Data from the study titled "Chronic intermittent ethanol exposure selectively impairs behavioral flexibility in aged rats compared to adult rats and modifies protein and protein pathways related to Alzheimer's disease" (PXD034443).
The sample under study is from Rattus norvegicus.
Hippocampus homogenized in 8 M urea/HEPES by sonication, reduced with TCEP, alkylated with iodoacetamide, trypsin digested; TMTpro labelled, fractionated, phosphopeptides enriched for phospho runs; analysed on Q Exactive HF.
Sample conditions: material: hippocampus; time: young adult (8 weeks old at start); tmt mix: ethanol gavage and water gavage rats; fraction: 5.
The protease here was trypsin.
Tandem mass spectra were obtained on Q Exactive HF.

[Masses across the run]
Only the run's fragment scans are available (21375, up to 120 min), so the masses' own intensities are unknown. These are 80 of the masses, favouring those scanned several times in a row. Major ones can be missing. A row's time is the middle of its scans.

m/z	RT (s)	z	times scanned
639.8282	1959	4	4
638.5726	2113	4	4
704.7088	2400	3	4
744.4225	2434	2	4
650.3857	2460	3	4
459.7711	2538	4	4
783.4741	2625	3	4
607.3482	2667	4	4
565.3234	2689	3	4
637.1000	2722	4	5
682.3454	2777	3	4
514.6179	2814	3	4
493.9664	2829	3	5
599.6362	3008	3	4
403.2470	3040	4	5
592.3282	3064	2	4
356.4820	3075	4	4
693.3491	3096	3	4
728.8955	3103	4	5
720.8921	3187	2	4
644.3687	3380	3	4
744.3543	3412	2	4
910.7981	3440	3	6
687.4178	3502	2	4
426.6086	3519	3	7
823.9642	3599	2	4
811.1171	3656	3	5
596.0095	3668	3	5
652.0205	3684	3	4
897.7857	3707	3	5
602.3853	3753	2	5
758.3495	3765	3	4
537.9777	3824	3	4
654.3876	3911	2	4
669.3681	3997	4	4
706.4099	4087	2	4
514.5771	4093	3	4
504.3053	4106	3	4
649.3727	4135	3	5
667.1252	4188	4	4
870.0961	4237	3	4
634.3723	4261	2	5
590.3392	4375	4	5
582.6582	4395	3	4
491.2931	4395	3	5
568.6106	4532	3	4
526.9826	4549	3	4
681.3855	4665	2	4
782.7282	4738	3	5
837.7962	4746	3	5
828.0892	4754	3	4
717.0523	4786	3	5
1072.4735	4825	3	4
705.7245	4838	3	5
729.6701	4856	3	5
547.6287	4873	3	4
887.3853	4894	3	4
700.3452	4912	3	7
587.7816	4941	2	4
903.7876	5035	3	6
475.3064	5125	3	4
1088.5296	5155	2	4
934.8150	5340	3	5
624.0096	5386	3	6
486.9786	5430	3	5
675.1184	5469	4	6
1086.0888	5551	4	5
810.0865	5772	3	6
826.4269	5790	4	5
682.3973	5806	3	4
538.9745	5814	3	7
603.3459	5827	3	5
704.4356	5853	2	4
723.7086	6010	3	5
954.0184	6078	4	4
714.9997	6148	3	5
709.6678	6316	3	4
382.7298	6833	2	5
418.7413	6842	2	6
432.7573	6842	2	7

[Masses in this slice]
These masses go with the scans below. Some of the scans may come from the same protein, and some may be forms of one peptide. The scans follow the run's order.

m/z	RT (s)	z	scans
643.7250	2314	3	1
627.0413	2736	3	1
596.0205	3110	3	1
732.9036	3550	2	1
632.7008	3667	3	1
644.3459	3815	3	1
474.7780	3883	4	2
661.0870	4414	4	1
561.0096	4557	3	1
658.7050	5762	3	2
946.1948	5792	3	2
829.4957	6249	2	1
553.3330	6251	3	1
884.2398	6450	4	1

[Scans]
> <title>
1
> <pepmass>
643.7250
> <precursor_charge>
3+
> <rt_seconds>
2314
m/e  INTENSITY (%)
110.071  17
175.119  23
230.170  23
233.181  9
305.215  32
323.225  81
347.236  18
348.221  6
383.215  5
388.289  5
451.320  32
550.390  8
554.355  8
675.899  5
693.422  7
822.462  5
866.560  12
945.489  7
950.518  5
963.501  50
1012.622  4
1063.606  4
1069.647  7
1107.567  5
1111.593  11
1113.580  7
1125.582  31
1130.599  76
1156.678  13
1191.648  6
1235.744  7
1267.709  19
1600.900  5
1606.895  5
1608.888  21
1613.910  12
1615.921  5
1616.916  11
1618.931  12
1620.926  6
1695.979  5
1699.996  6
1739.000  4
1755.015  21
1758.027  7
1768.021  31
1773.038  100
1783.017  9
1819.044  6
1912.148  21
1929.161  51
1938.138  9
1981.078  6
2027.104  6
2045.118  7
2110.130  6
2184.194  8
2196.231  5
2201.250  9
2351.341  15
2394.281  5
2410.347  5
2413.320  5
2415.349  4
What each peak is: 451.32 is y1 +K(tmtpro); 693.42 is y3 +NQ; 822.46 is y4 +E; 950.52 is y5 +Q; 1063.61 is y6 +I; 866.56 is b2 +(tmtpro)-K(tmtpro)E; 554.36 is b4++ +IQ; 675.90 is b6++ +EN; 1929.16 is precursor; 305.22 is whole tag
Sequence: (tmtpro)-K(tmtpro)EIQENQK(tmtpro) (strong, 90%)

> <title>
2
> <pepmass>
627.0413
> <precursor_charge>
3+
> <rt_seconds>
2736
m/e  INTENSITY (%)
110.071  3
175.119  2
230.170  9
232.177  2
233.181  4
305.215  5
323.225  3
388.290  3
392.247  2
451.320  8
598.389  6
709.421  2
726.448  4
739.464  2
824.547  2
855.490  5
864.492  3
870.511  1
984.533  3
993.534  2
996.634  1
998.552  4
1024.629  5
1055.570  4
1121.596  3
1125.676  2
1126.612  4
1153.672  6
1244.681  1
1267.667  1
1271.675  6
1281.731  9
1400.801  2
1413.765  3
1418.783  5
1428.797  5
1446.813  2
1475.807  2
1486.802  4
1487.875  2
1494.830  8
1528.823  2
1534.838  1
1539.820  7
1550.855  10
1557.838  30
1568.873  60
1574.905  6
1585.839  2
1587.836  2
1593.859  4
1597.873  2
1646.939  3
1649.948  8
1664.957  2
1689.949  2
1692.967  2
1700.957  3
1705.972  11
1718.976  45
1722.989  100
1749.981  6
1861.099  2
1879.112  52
What each peak is: 451.32 is y1 +K(tmtpro); 598.39 is y2 +F; 726.45 is y3 +Q; 855.49 is y4 +E; 984.53 is y5 +E; 1055.57 is y6 +A; 1487.88 is y7 +K(tmtpro); 392.25 is b1 +(tmtpro)-S; 824.55 is b2 +K(tmtpro); 1024.63 is b4 +AE; 1153.67 is b5 +E; 1281.73 is b6 +Q; 1428.80 is b7 +F; 709.42 is y3-NH3; 996.63 is a4; 1125.68 is a5; 1400.80 is a7; 1879.11 is precursor; 305.22 is whole tag
Sequence: (tmtpro)-SK(tmtpro)AEEQFK(tmtpro) (strong, 90%)

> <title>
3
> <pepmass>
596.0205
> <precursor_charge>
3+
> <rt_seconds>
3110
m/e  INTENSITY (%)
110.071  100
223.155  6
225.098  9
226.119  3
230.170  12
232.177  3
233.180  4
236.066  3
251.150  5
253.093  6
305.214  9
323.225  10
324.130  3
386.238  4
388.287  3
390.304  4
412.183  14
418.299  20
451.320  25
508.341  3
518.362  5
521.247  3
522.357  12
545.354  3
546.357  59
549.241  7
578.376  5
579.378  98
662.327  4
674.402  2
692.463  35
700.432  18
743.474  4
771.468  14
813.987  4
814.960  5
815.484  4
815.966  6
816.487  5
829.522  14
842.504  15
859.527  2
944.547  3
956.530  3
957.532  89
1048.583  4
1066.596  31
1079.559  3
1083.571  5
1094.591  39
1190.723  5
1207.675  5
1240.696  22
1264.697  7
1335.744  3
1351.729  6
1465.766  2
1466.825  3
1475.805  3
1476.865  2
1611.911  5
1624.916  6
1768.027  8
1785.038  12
What each peak is: 451.32 is y1 +K(tmtpro); 522.36 is y2 +A; 579.38 is y3 +G; 692.46 is y4 +I; 829.52 is y5 +H; 944.55 is y6 +D; 1240.70 is y10; 418.30 is b1 +(tmtpro)-L; 546.36 is b2 +Q; 700.43 is b4 +PG; 771.47 is b5 +A; 842.50 is b6 +A; 957.53 is b7 +D; 1094.59 is b8 +H; 1207.68 is b9 +I; 1264.70 is b10 +G; 1335.74 is b11 +A; 1351.73 is y11-NH3; 390.30 is a1; 518.36 is a2; 743.47 is a5; 1066.60 is a8; 223.16 is internal HI-CO; 225.10 is internal DH-CO; 226.12 is internal QP; 251.15 is internal HI; 253.09 is internal DH; 324.13 is internal ADH; 412.18 is internal PGAAD; 549.24 is internal PGAADH; 110.07 is imm(H); 305.21 is whole tag
Sequence: (tmtpro)-LQPGAADHIGAK(tmtpro) (very strong, 99%)

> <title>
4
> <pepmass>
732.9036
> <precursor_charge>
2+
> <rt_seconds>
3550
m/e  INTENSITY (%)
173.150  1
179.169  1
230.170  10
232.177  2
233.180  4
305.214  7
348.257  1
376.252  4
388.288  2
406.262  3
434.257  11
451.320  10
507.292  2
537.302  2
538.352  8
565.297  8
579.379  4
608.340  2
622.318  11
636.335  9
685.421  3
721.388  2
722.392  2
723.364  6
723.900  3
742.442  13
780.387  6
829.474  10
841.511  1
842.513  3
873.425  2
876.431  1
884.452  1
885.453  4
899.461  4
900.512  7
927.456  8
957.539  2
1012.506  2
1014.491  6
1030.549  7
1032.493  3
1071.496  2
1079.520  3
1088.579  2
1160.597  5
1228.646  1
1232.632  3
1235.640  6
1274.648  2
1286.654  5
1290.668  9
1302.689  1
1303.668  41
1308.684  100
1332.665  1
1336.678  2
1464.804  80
What each peak is: 451.32 is y1 +K(tmtpro); 538.35 is y2 +S; 685.42 is y3 +F; 742.44 is y4 +G; 829.47 is y5 +S; 900.51 is y6 +A; 434.26 is b1 +(tmtpro)-E; 565.30 is b2 +M; 636.34 is b3 +A; 723.36 is b4 +S; 780.39 is b5 +G; 927.46 is b6 +F; 1014.49 is b7 +S; 406.26 is a1; 537.30 is a2; 608.34 is a3; 899.46 is a6; 723.90 is precursor-H2O++; 1464.80 is precursor; 305.21 is whole tag
Sequence: (tmtpro)-EMASGFSK(tmtpro) (very strong, 99%)
Probable co-eluting peptide: (tmtpro)-AMDVYQK(tmtpro)/2 at m/z 731.91, with 507.29 is b2; 579.38 is y2; 622.32 is b3; 721.39 is b4; 841.51 is y4; 884.45 is b5; 1012.51 is b6

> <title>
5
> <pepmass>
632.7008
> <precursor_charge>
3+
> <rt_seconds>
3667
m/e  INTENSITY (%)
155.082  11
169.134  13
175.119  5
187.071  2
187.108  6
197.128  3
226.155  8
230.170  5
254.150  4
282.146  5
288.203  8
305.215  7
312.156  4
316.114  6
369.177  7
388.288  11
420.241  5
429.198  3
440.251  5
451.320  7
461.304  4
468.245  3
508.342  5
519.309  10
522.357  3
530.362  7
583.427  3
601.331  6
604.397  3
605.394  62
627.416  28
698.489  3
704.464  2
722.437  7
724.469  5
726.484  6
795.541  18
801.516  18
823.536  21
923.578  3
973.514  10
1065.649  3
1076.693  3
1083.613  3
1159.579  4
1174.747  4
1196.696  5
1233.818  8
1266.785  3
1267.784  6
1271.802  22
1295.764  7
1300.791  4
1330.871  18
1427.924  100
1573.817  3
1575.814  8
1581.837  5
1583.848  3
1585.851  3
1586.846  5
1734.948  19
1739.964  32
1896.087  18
What each peak is: 175.12 is y1 +R; 288.20 is y2 +I; 601.33 is y5 +PSE; 973.51 is y8 +C(cam)LV; 1159.58 is y10 +AD; 923.58 is b3 +(tmtpro)-K(tmtpro)AD; 1083.61 is b4 +C(cam); 1196.70 is b5 +L; 1295.76 is b6 +V; 1896.09 is precursor; 305.22 is whole tag
Sequence: (tmtpro)-K(tmtpro)ADC(cam)LVPSEIR (strong, 90%)

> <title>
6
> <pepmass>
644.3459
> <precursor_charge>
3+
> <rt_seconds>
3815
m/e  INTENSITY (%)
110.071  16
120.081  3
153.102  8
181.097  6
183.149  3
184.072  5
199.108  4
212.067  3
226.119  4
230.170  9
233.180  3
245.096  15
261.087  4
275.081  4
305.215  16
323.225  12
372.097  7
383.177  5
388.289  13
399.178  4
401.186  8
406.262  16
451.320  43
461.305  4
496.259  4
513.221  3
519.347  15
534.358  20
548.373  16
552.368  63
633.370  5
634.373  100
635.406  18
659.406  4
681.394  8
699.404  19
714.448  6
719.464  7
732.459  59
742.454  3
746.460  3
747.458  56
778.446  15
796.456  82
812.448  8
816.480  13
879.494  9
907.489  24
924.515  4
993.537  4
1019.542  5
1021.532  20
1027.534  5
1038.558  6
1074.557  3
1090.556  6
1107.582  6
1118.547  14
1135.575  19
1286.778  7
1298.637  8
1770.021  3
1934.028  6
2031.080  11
What each peak is: 451.32 is y1 +K(tmtpro); 552.37 is y2 +T; 699.40 is y3 +M(ox); 796.46 is y4 +P; 406.26 is b1 +(tmtpro)-T; 519.35 is b2 +I; 634.37 is b3 +D; 747.46 is b4 +L; 907.49 is b5 +C(cam); 1021.53 is b6 +N; 1135.58 is b7 +N; 534.36 is y2-H2O; 635.41 is y3-CH4SO; 681.39 is y3-H2O; 732.46 is y4-CH4SO; 778.45 is y4-H2O; 1118.55 is b7-NH3; 719.46 is a4; 879.49 is a5; 993.54 is a6; 1107.58 is a7; 245.10 is internal PM(ox); 275.08 is internal C(cam)N; 305.22 is whole tag
Sequence: (tmtpro)-TIDLC(cam)NNPM(ox)TK(tmtpro) (very strong, 99%)

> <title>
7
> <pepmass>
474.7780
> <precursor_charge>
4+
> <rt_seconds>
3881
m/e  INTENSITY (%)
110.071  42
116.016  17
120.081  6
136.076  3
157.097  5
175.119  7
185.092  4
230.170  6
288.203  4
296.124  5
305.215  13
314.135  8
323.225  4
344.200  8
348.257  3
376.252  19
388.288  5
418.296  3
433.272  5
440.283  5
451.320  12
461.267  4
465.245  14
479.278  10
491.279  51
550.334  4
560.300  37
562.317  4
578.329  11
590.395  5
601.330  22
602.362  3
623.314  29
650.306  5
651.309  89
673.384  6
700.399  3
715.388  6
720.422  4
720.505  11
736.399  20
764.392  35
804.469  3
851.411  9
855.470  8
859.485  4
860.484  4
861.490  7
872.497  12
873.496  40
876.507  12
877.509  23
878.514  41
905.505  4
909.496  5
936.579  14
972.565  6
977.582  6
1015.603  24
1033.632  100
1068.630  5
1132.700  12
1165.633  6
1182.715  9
What each peak is: 451.32 is y1 +K(tmtpro); 720.51 is y3 +IR; 936.58 is y5 +SE; 1033.63 is y6 +P; 1132.70 is y7 +V; 376.25 is b1 +(tmtpro)-A; 491.28 is b2 +D; 651.31 is b3 +C(cam); 764.39 is b4 +L; 590.40 is y2-NH3; 348.26 is a1; 623.31 is a3; 736.40 is a4; 157.10 is internal PS-CO; 185.09 is internal PS; 296.12 is internal PSE-H2O; 314.14 is internal PSE; 305.22 is whole tag
Sequence: (tmtpro)-ADC(cam)LVPSEIRK(tmtpro) (very strong, 99%)

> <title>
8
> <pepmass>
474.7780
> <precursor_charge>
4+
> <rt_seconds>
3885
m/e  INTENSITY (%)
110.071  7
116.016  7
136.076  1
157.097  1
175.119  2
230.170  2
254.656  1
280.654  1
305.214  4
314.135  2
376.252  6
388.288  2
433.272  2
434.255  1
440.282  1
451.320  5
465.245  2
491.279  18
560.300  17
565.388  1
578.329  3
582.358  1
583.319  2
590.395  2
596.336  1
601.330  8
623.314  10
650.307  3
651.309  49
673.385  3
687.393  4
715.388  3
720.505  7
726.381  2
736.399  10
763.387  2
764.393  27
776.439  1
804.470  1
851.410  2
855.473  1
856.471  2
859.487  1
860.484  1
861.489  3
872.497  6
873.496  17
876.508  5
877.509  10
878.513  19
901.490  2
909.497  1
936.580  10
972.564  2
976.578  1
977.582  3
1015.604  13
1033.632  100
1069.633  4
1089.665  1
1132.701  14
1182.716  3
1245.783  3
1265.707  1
Same precursor as scan 7 and at about the same time. Recurring here: scan 7's b2, b3, b4, y1, y3, y5, y6 and y7.
What each peak is: 451.32 is y1 +K(tmtpro); 720.51 is y3 +IR; 936.58 is y5 +SE; 1033.63 is y6 +P; 1132.70 is y7 +V; 1245.78 is y8 +L; 376.25 is b1 +(tmtpro)-A; 491.28 is b2 +D; 651.31 is b3 +C(cam); 764.39 is b4 +L; 590.40 is y2-NH3; 623.31 is a3; 736.40 is a4; 314.14 is internal PSE; 583.32 is internal PSEIR; 305.21 is whole tag
Sequence: (tmtpro)-ADC(cam)LVPSEIRK(tmtpro) (very strong, 99%)

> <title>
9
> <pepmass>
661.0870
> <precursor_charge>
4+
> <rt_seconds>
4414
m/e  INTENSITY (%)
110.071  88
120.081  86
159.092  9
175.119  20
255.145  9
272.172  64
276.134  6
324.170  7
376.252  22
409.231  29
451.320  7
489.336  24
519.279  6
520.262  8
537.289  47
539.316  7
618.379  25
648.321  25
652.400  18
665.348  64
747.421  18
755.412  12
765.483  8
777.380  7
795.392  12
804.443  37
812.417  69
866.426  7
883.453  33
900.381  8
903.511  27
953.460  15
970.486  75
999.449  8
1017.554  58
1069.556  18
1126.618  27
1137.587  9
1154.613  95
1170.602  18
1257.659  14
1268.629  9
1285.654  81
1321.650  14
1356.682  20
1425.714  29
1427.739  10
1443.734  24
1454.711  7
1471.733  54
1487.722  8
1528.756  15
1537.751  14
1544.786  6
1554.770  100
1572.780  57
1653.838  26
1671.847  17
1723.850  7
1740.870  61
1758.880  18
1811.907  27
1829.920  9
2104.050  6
What each peak is: 175.12 is y1 +R; 272.17 is y2 +P; 409.23 is y3 +H; 537.29 is y4 +Q; 665.35 is y5 +Q; 812.42 is y6 +F; 883.45 is y7 +A; 970.49 is y8 +S; 324.17 is y8+++; 1069.56 is y9 +V; 1170.60 is y10 +T; 1356.68 is y11 +W; 1487.72 is y12 +M; 376.25 is b1 +(tmtpro)-A; 489.34 is b2 +I; 618.38 is b3 +E; 747.42 is b4 +E; 804.44 is b5 +G; 903.51 is b6 +V; 1017.55 is b7 +N; 1154.61 is b8 +H; 1285.65 is b9 +M; 1471.73 is b10 +W; 1572.78 is b11 +T; 1671.85 is b12 +V; 1758.88 is b13 +S; 1829.92 is b14 +A; 255.15 is y2-NH3; 519.28 is y4-H2O; 520.26 is y4-NH3; 648.32 is y5-NH3; 795.39 is y6-NH3; 866.43 is y7-NH3; 953.46 is y8-NH3; 1137.59 is b8-NH3; 1268.63 is b9-NH3; 1454.71 is b10-NH3; 1554.77 is b11-H2O; 1653.84 is b12-H2O; 1740.87 is b13-H2O; 1811.91 is b14-H2O; 1126.62 is a8; 1257.66 is a9; 1443.73 is a10; 1544.79 is a11; 276.13 is internal FQ; 110.07 is imm(H); 120.08 is imm(F); 159.09 is imm(W)
Sequence: (tmtpro)-AIEEGVNHMWTVSAFQQHPR (very strong, 99%)

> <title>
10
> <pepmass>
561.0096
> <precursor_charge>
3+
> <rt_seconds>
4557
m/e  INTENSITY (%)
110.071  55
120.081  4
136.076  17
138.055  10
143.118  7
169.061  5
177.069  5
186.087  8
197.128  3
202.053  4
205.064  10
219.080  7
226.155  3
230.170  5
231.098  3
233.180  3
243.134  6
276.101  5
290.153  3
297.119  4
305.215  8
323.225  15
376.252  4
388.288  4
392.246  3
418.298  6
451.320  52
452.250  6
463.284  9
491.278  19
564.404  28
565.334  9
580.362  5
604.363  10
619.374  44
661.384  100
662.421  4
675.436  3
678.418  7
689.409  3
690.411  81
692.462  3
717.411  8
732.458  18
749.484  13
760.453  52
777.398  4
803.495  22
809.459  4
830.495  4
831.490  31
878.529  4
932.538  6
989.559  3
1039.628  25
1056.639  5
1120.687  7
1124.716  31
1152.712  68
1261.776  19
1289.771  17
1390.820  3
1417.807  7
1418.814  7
What each peak is: -
Sequence: unknown

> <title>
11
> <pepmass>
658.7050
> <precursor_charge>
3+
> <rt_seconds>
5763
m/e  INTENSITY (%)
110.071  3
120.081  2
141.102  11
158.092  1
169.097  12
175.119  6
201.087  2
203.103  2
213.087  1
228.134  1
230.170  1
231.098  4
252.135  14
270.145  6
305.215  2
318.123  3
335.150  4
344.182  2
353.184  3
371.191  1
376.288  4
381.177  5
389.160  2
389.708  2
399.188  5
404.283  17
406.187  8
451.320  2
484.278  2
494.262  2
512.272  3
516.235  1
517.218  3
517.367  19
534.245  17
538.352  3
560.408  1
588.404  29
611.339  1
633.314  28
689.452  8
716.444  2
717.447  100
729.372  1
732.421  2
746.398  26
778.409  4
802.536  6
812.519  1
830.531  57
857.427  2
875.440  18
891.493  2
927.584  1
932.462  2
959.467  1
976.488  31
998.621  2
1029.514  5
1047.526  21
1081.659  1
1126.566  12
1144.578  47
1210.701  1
What each peak is: 175.12 is y1 +R; 335.15 is y2 +C(cam); 406.19 is y3 +A; 534.25 is y4 +Q; 633.31 is y5 +V; 746.40 is y6 +L; 875.44 is y7 +E; 976.49 is y8 +T; 1047.53 is y9 +A; 1144.58 is y10 +P; 729.37 is y13++ +AEL; 404.28 is b1 +(tmtpro)-V; 517.37 is b2 +L; 588.40 is b3 +A; 717.45 is b4 +E; 830.53 is b5 +L; 927.58 is b6 +P; 998.62 is b7 +A; 158.09 is y1-NH3; 318.12 is y2-NH3; 389.16 is y3-NH3; 516.24 is y4-H2O; 517.22 is y4-NH3; 857.43 is y7-H2O; 959.47 is y8-NH3; 1029.51 is y9-H2O; 1126.57 is y10-H2O; 812.52 is b5-H2O; 1081.66 is b8-H2O; 1210.70 is b9-H2O; 376.29 is a1; 560.41 is a3; 689.45 is a4; 802.54 is a5; 141.10 is internal PA-CO; 169.10 is internal PA; 201.09 is internal AE; 203.10 is internal TE-CO; 213.09 is internal TE-H2O; 228.13 is internal VQ; 231.10 is internal TE; 252.14 is internal PAT-H2O; 270.15 is internal PAT; 344.18 is internal TEL; 399.19 is internal PATE; 512.27 is internal PATEL; 611.34 is internal PATELV; 305.22 is whole tag
Sequence: (tmtpro)-VLAELPATELVQAC(cam)R (very strong, 99%)

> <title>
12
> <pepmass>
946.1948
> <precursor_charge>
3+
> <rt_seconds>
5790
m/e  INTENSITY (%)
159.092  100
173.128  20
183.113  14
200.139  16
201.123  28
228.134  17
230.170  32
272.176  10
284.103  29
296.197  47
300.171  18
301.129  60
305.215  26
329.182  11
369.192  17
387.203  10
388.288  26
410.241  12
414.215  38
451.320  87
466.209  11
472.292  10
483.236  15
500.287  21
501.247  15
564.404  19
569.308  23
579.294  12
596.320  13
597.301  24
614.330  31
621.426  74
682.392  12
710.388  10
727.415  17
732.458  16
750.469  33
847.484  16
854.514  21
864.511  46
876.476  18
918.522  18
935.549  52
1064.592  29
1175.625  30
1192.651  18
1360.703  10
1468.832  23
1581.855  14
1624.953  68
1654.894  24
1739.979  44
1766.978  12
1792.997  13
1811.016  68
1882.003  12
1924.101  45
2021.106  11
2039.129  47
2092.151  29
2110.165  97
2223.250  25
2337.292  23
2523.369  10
What each peak is: 451.32 is y1 +K(tmtpro); 564.40 is y2 +L; 621.43 is y3 +G; 750.47 is y4 +E; 864.51 is y5 +N; 935.55 is y6 +A; 1064.59 is y7 +E; 1192.65 is y8 +Q; 1624.95 is y9 +K(tmtpro); 1739.98 is y10 +D; 1811.02 is y11 +A; 1924.10 is y12 +I; 2039.13 is y13 +D; 2110.17 is y14 +A; 2223.25 is y15 +I; 2337.29 is y16 +N; 2523.37 is y17 +W; 201.12 is b2 +LS; 500.29 is b4 +IW; 614.33 is b5 +N; 727.42 is b6 +I; 732.46 is y4-H2O; 847.48 is y5-NH3; 918.52 is y6-NH3; 1175.63 is y8-NH3; 1793.00 is y11-H2O; 2021.11 is y13-H2O; 2092.15 is y14-H2O; 183.11 is b2-H2O; 296.20 is b3-H2O; 596.32 is b5-H2O; 597.30 is b5-NH3; 710.39 is b6-NH3; 173.13 is a2; 472.29 is a4; 200.14 is internal NI-CO; 228.13 is internal NI; 272.18 is internal IW-CO; 300.17 is internal IW; 301.13 is internal WN; 369.19 is internal SIW-H2O; 387.20 is internal SIW; 414.22 is internal IWN; 501.25 is internal SIWN; 159.09 is imm(W); 305.22 is whole tag
Sequence: LSIWNIADIADK(tmtpro)QEANEGLK(tmtpro) (very strong, 99%)

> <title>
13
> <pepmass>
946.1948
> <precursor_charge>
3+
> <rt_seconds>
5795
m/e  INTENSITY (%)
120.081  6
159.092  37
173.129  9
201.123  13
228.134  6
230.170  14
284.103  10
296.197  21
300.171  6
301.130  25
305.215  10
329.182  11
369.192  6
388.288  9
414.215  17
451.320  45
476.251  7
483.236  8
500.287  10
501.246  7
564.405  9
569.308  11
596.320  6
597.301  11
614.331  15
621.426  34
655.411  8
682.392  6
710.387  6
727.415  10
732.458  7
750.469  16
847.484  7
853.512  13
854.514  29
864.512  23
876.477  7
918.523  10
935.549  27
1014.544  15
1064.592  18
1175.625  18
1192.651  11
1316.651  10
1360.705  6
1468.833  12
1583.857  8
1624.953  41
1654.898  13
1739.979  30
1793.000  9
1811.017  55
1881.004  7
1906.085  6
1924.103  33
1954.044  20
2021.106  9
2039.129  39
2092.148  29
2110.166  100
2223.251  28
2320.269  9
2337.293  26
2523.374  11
Same precursor as scan 12 and at about the same time. The peaks in common include that scan's y10, y11, y12, y13, y14, y15, y16 and y17.
What each peak is: 451.32 is y1 +K(tmtpro); 564.41 is y2 +L; 621.43 is y3 +G; 750.47 is y4 +E; 864.51 is y5 +N; 935.55 is y6 +A; 1064.59 is y7 +E; 1192.65 is y8 +Q; 1624.95 is y9 +K(tmtpro); 1739.98 is y10 +D; 1811.02 is y11 +A; 1924.10 is y12 +I; 2039.13 is y13 +D; 2110.17 is y14 +A; 2223.25 is y15 +I; 2337.29 is y16 +N; 2523.37 is y17 +W; 201.12 is b2 +LS; 500.29 is b4 +IW; 614.33 is b5 +N; 727.42 is b6 +I; 732.46 is y4-H2O; 847.48 is y5-NH3; 918.52 is y6-NH3; 1175.63 is y8-NH3; 1793.00 is y11-H2O; 1906.09 is y12-H2O; 2021.11 is y13-H2O; 2092.15 is y14-H2O; 2320.27 is y16-NH3; 296.20 is b3-H2O; 596.32 is b5-H2O; 597.30 is b5-NH3; 710.39 is b6-NH3; 173.13 is a2; 228.13 is internal NI; 300.17 is internal IW; 301.13 is internal WN; 414.22 is internal IWN; 501.25 is internal SIWN; 159.09 is imm(W); 305.22 is whole tag
Sequence: LSIWNIADIADK(tmtpro)QEANEGLK(tmtpro) (very strong, 99%)

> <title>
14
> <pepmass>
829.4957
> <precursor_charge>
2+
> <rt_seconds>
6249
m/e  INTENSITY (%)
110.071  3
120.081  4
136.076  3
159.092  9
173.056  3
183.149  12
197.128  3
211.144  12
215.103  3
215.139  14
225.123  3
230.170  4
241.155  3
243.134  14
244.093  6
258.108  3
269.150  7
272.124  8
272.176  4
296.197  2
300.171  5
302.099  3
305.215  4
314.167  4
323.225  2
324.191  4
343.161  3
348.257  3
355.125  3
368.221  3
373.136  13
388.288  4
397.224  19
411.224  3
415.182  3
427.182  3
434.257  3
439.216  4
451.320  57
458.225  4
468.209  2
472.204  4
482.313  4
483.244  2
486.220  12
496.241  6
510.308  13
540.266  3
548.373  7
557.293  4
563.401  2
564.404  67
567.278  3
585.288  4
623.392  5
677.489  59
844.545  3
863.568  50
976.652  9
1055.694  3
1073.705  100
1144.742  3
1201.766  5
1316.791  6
What each peak is: 451.32 is y1 +K(tmtpro); 564.40 is y2 +L; 677.49 is y3 +L; 863.57 is y4 +W; 976.65 is y5 +L; 1073.71 is y6 +P; 1144.74 is y7 +A; 1201.77 is y8 +G; 1316.79 is y9 +D; 243.13 is b2 +EL; 585.29 is b6; 225.12 is b2-H2O; 324.19 is b3-H2O; 439.22 is b4-H2O; 496.24 is b5-H2O; 567.28 is b6-H2O; 215.14 is a2; 557.29 is a6; 173.06 is internal DG; 183.15 is internal PL-CO; 211.14 is internal PL; 215.10 is internal VD; 244.09 is internal DGA; 272.12 is internal VDG; 272.18 is internal LW-CO; 300.17 is internal LW; 343.16 is internal VDGA; 397.22 is internal PLW; 510.31 is internal PLWL; 623.39 is internal PLWLL; 159.09 is imm(W); 305.22 is whole tag
Sequence: ELVDGAPLWLLK(tmtpro) (very strong, 99%)

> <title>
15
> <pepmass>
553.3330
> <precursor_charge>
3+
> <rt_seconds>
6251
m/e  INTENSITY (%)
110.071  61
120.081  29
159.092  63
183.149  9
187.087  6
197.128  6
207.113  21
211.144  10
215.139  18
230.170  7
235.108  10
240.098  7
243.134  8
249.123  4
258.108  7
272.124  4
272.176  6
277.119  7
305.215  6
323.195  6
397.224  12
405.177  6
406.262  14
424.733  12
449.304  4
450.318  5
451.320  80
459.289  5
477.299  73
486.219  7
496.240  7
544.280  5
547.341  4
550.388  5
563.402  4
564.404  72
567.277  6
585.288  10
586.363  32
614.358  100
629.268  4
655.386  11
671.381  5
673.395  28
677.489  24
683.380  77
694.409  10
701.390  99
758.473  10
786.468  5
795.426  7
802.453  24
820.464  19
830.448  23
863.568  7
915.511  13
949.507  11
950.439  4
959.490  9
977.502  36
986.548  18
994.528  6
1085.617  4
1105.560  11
The same neutral mass as scan 14, at another charge and at about the same time. The peaks in common include scan 14's b2, b6, y1, y2, y3 and y4.
What each peak is: 451.32 is y1 +K(tmtpro); 564.40 is y2 +L; 677.49 is y3 +L; 863.57 is y4 +W; 243.13 is b2 +EL; 585.29 is b6; 795.43 is b8 +PL; 496.24 is b5-H2O; 567.28 is b6-H2O; 215.14 is a2; 272.12 is internal VDG; 397.22 is internal PLW; 159.09 is imm(W); 305.22 is whole tag
Sequence: ELVDGAPLWLLK(tmtpro) (very strong, 99%)

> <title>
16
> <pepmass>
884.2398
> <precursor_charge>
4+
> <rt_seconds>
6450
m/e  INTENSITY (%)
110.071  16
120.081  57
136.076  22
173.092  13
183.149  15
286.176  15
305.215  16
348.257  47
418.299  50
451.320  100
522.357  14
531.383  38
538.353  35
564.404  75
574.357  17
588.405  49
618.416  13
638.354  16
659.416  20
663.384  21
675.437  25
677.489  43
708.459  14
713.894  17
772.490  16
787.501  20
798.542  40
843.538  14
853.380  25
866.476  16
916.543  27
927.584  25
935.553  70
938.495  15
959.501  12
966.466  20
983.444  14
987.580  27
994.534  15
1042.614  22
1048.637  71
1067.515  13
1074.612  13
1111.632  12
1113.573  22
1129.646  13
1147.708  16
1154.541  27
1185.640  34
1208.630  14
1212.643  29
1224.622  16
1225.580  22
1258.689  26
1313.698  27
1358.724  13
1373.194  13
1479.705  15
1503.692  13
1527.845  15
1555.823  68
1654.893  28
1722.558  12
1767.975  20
What each peak is: 451.32 is y1 +K(tmtpro); 564.40 is y2 +L; 677.49 is y3 +I; 418.30 is b1 +(tmtpro)-I; 531.38 is b2 +I; 588.41 is b3 +G; 798.54 is b5 +PL; 927.58 is b6 +E; 1042.61 is b7 +D; 1129.65 is b8 +S; 1258.69 is b9 +E; 1111.63 is b8-H2O; 110.07 is imm(H); 120.08 is imm(F); 305.22 is whole tag
Sequence: (tmtpro)-IIGPLEDSELFNQDDFHLLENIILK(tmtpro) (very strong, 99%)

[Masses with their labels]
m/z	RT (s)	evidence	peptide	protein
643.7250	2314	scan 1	(tmtpro)-K(tmtpro)EIQENQK(tmtpro)	a variant or close relative of Uggt1
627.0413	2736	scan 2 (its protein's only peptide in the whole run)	(tmtpro)-SK(tmtpro)AEEQFK(tmtpro)	Thoc3 (rests on one peptide)
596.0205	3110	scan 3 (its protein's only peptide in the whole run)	(tmtpro)-LQPGAADHIGAK(tmtpro)	Malsu1 (rests on one peptide)
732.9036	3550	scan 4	(tmtpro)-EMASGFSK(tmtpro)	Mboat7
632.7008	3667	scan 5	(tmtpro)-K(tmtpro)ADC(cam)LVPSEIR	Septin5
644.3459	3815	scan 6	(tmtpro)-TIDLC(cam)NNPM(ox)TK(tmtpro)	Uggt1
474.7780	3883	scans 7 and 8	(tmtpro)-ADC(cam)LVPSEIRK(tmtpro)	Septin5
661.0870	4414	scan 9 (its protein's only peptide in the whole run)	(tmtpro)-AIEEGVNHMWTVSAFQQHPR	Gnpda2 (rests on one peptide)
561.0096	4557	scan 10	unlabelled	-
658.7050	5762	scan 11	(tmtpro)-VLAELPATELVQAC(cam)R	Fbxo2
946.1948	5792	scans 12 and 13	LSIWNIADIADK(tmtpro)QEANEGLK(tmtpro)	Wdr7
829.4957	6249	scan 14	ELVDGAPLWLLK(tmtpro)	Fbxo2
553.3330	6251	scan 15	ELVDGAPLWLLK(tmtpro)	Fbxo2
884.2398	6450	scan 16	(tmtpro)-IIGPLEDSELFNQDDFHLLENIILK(tmtpro)	Uggt1

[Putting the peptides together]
- Scans 1, 6 and 16: 3 peptides of UDP-glucose:glycoprotein glucosyltransferase 1 (Uggt1, Q9JLA3) or of its close relatives.
- Scans 5, 7 and 8: 2 peptides of Septin-5 (Septin5, Q9JJM9). These scans cover residues 190-201 of its 369 residues.
- Scans 11, 14 and 15: 2 peptides of F-box protein 2 (Fbxo2, A0A8I6A9Y7). These scans cover residues 158-172 and 180-191 of its 393 residues.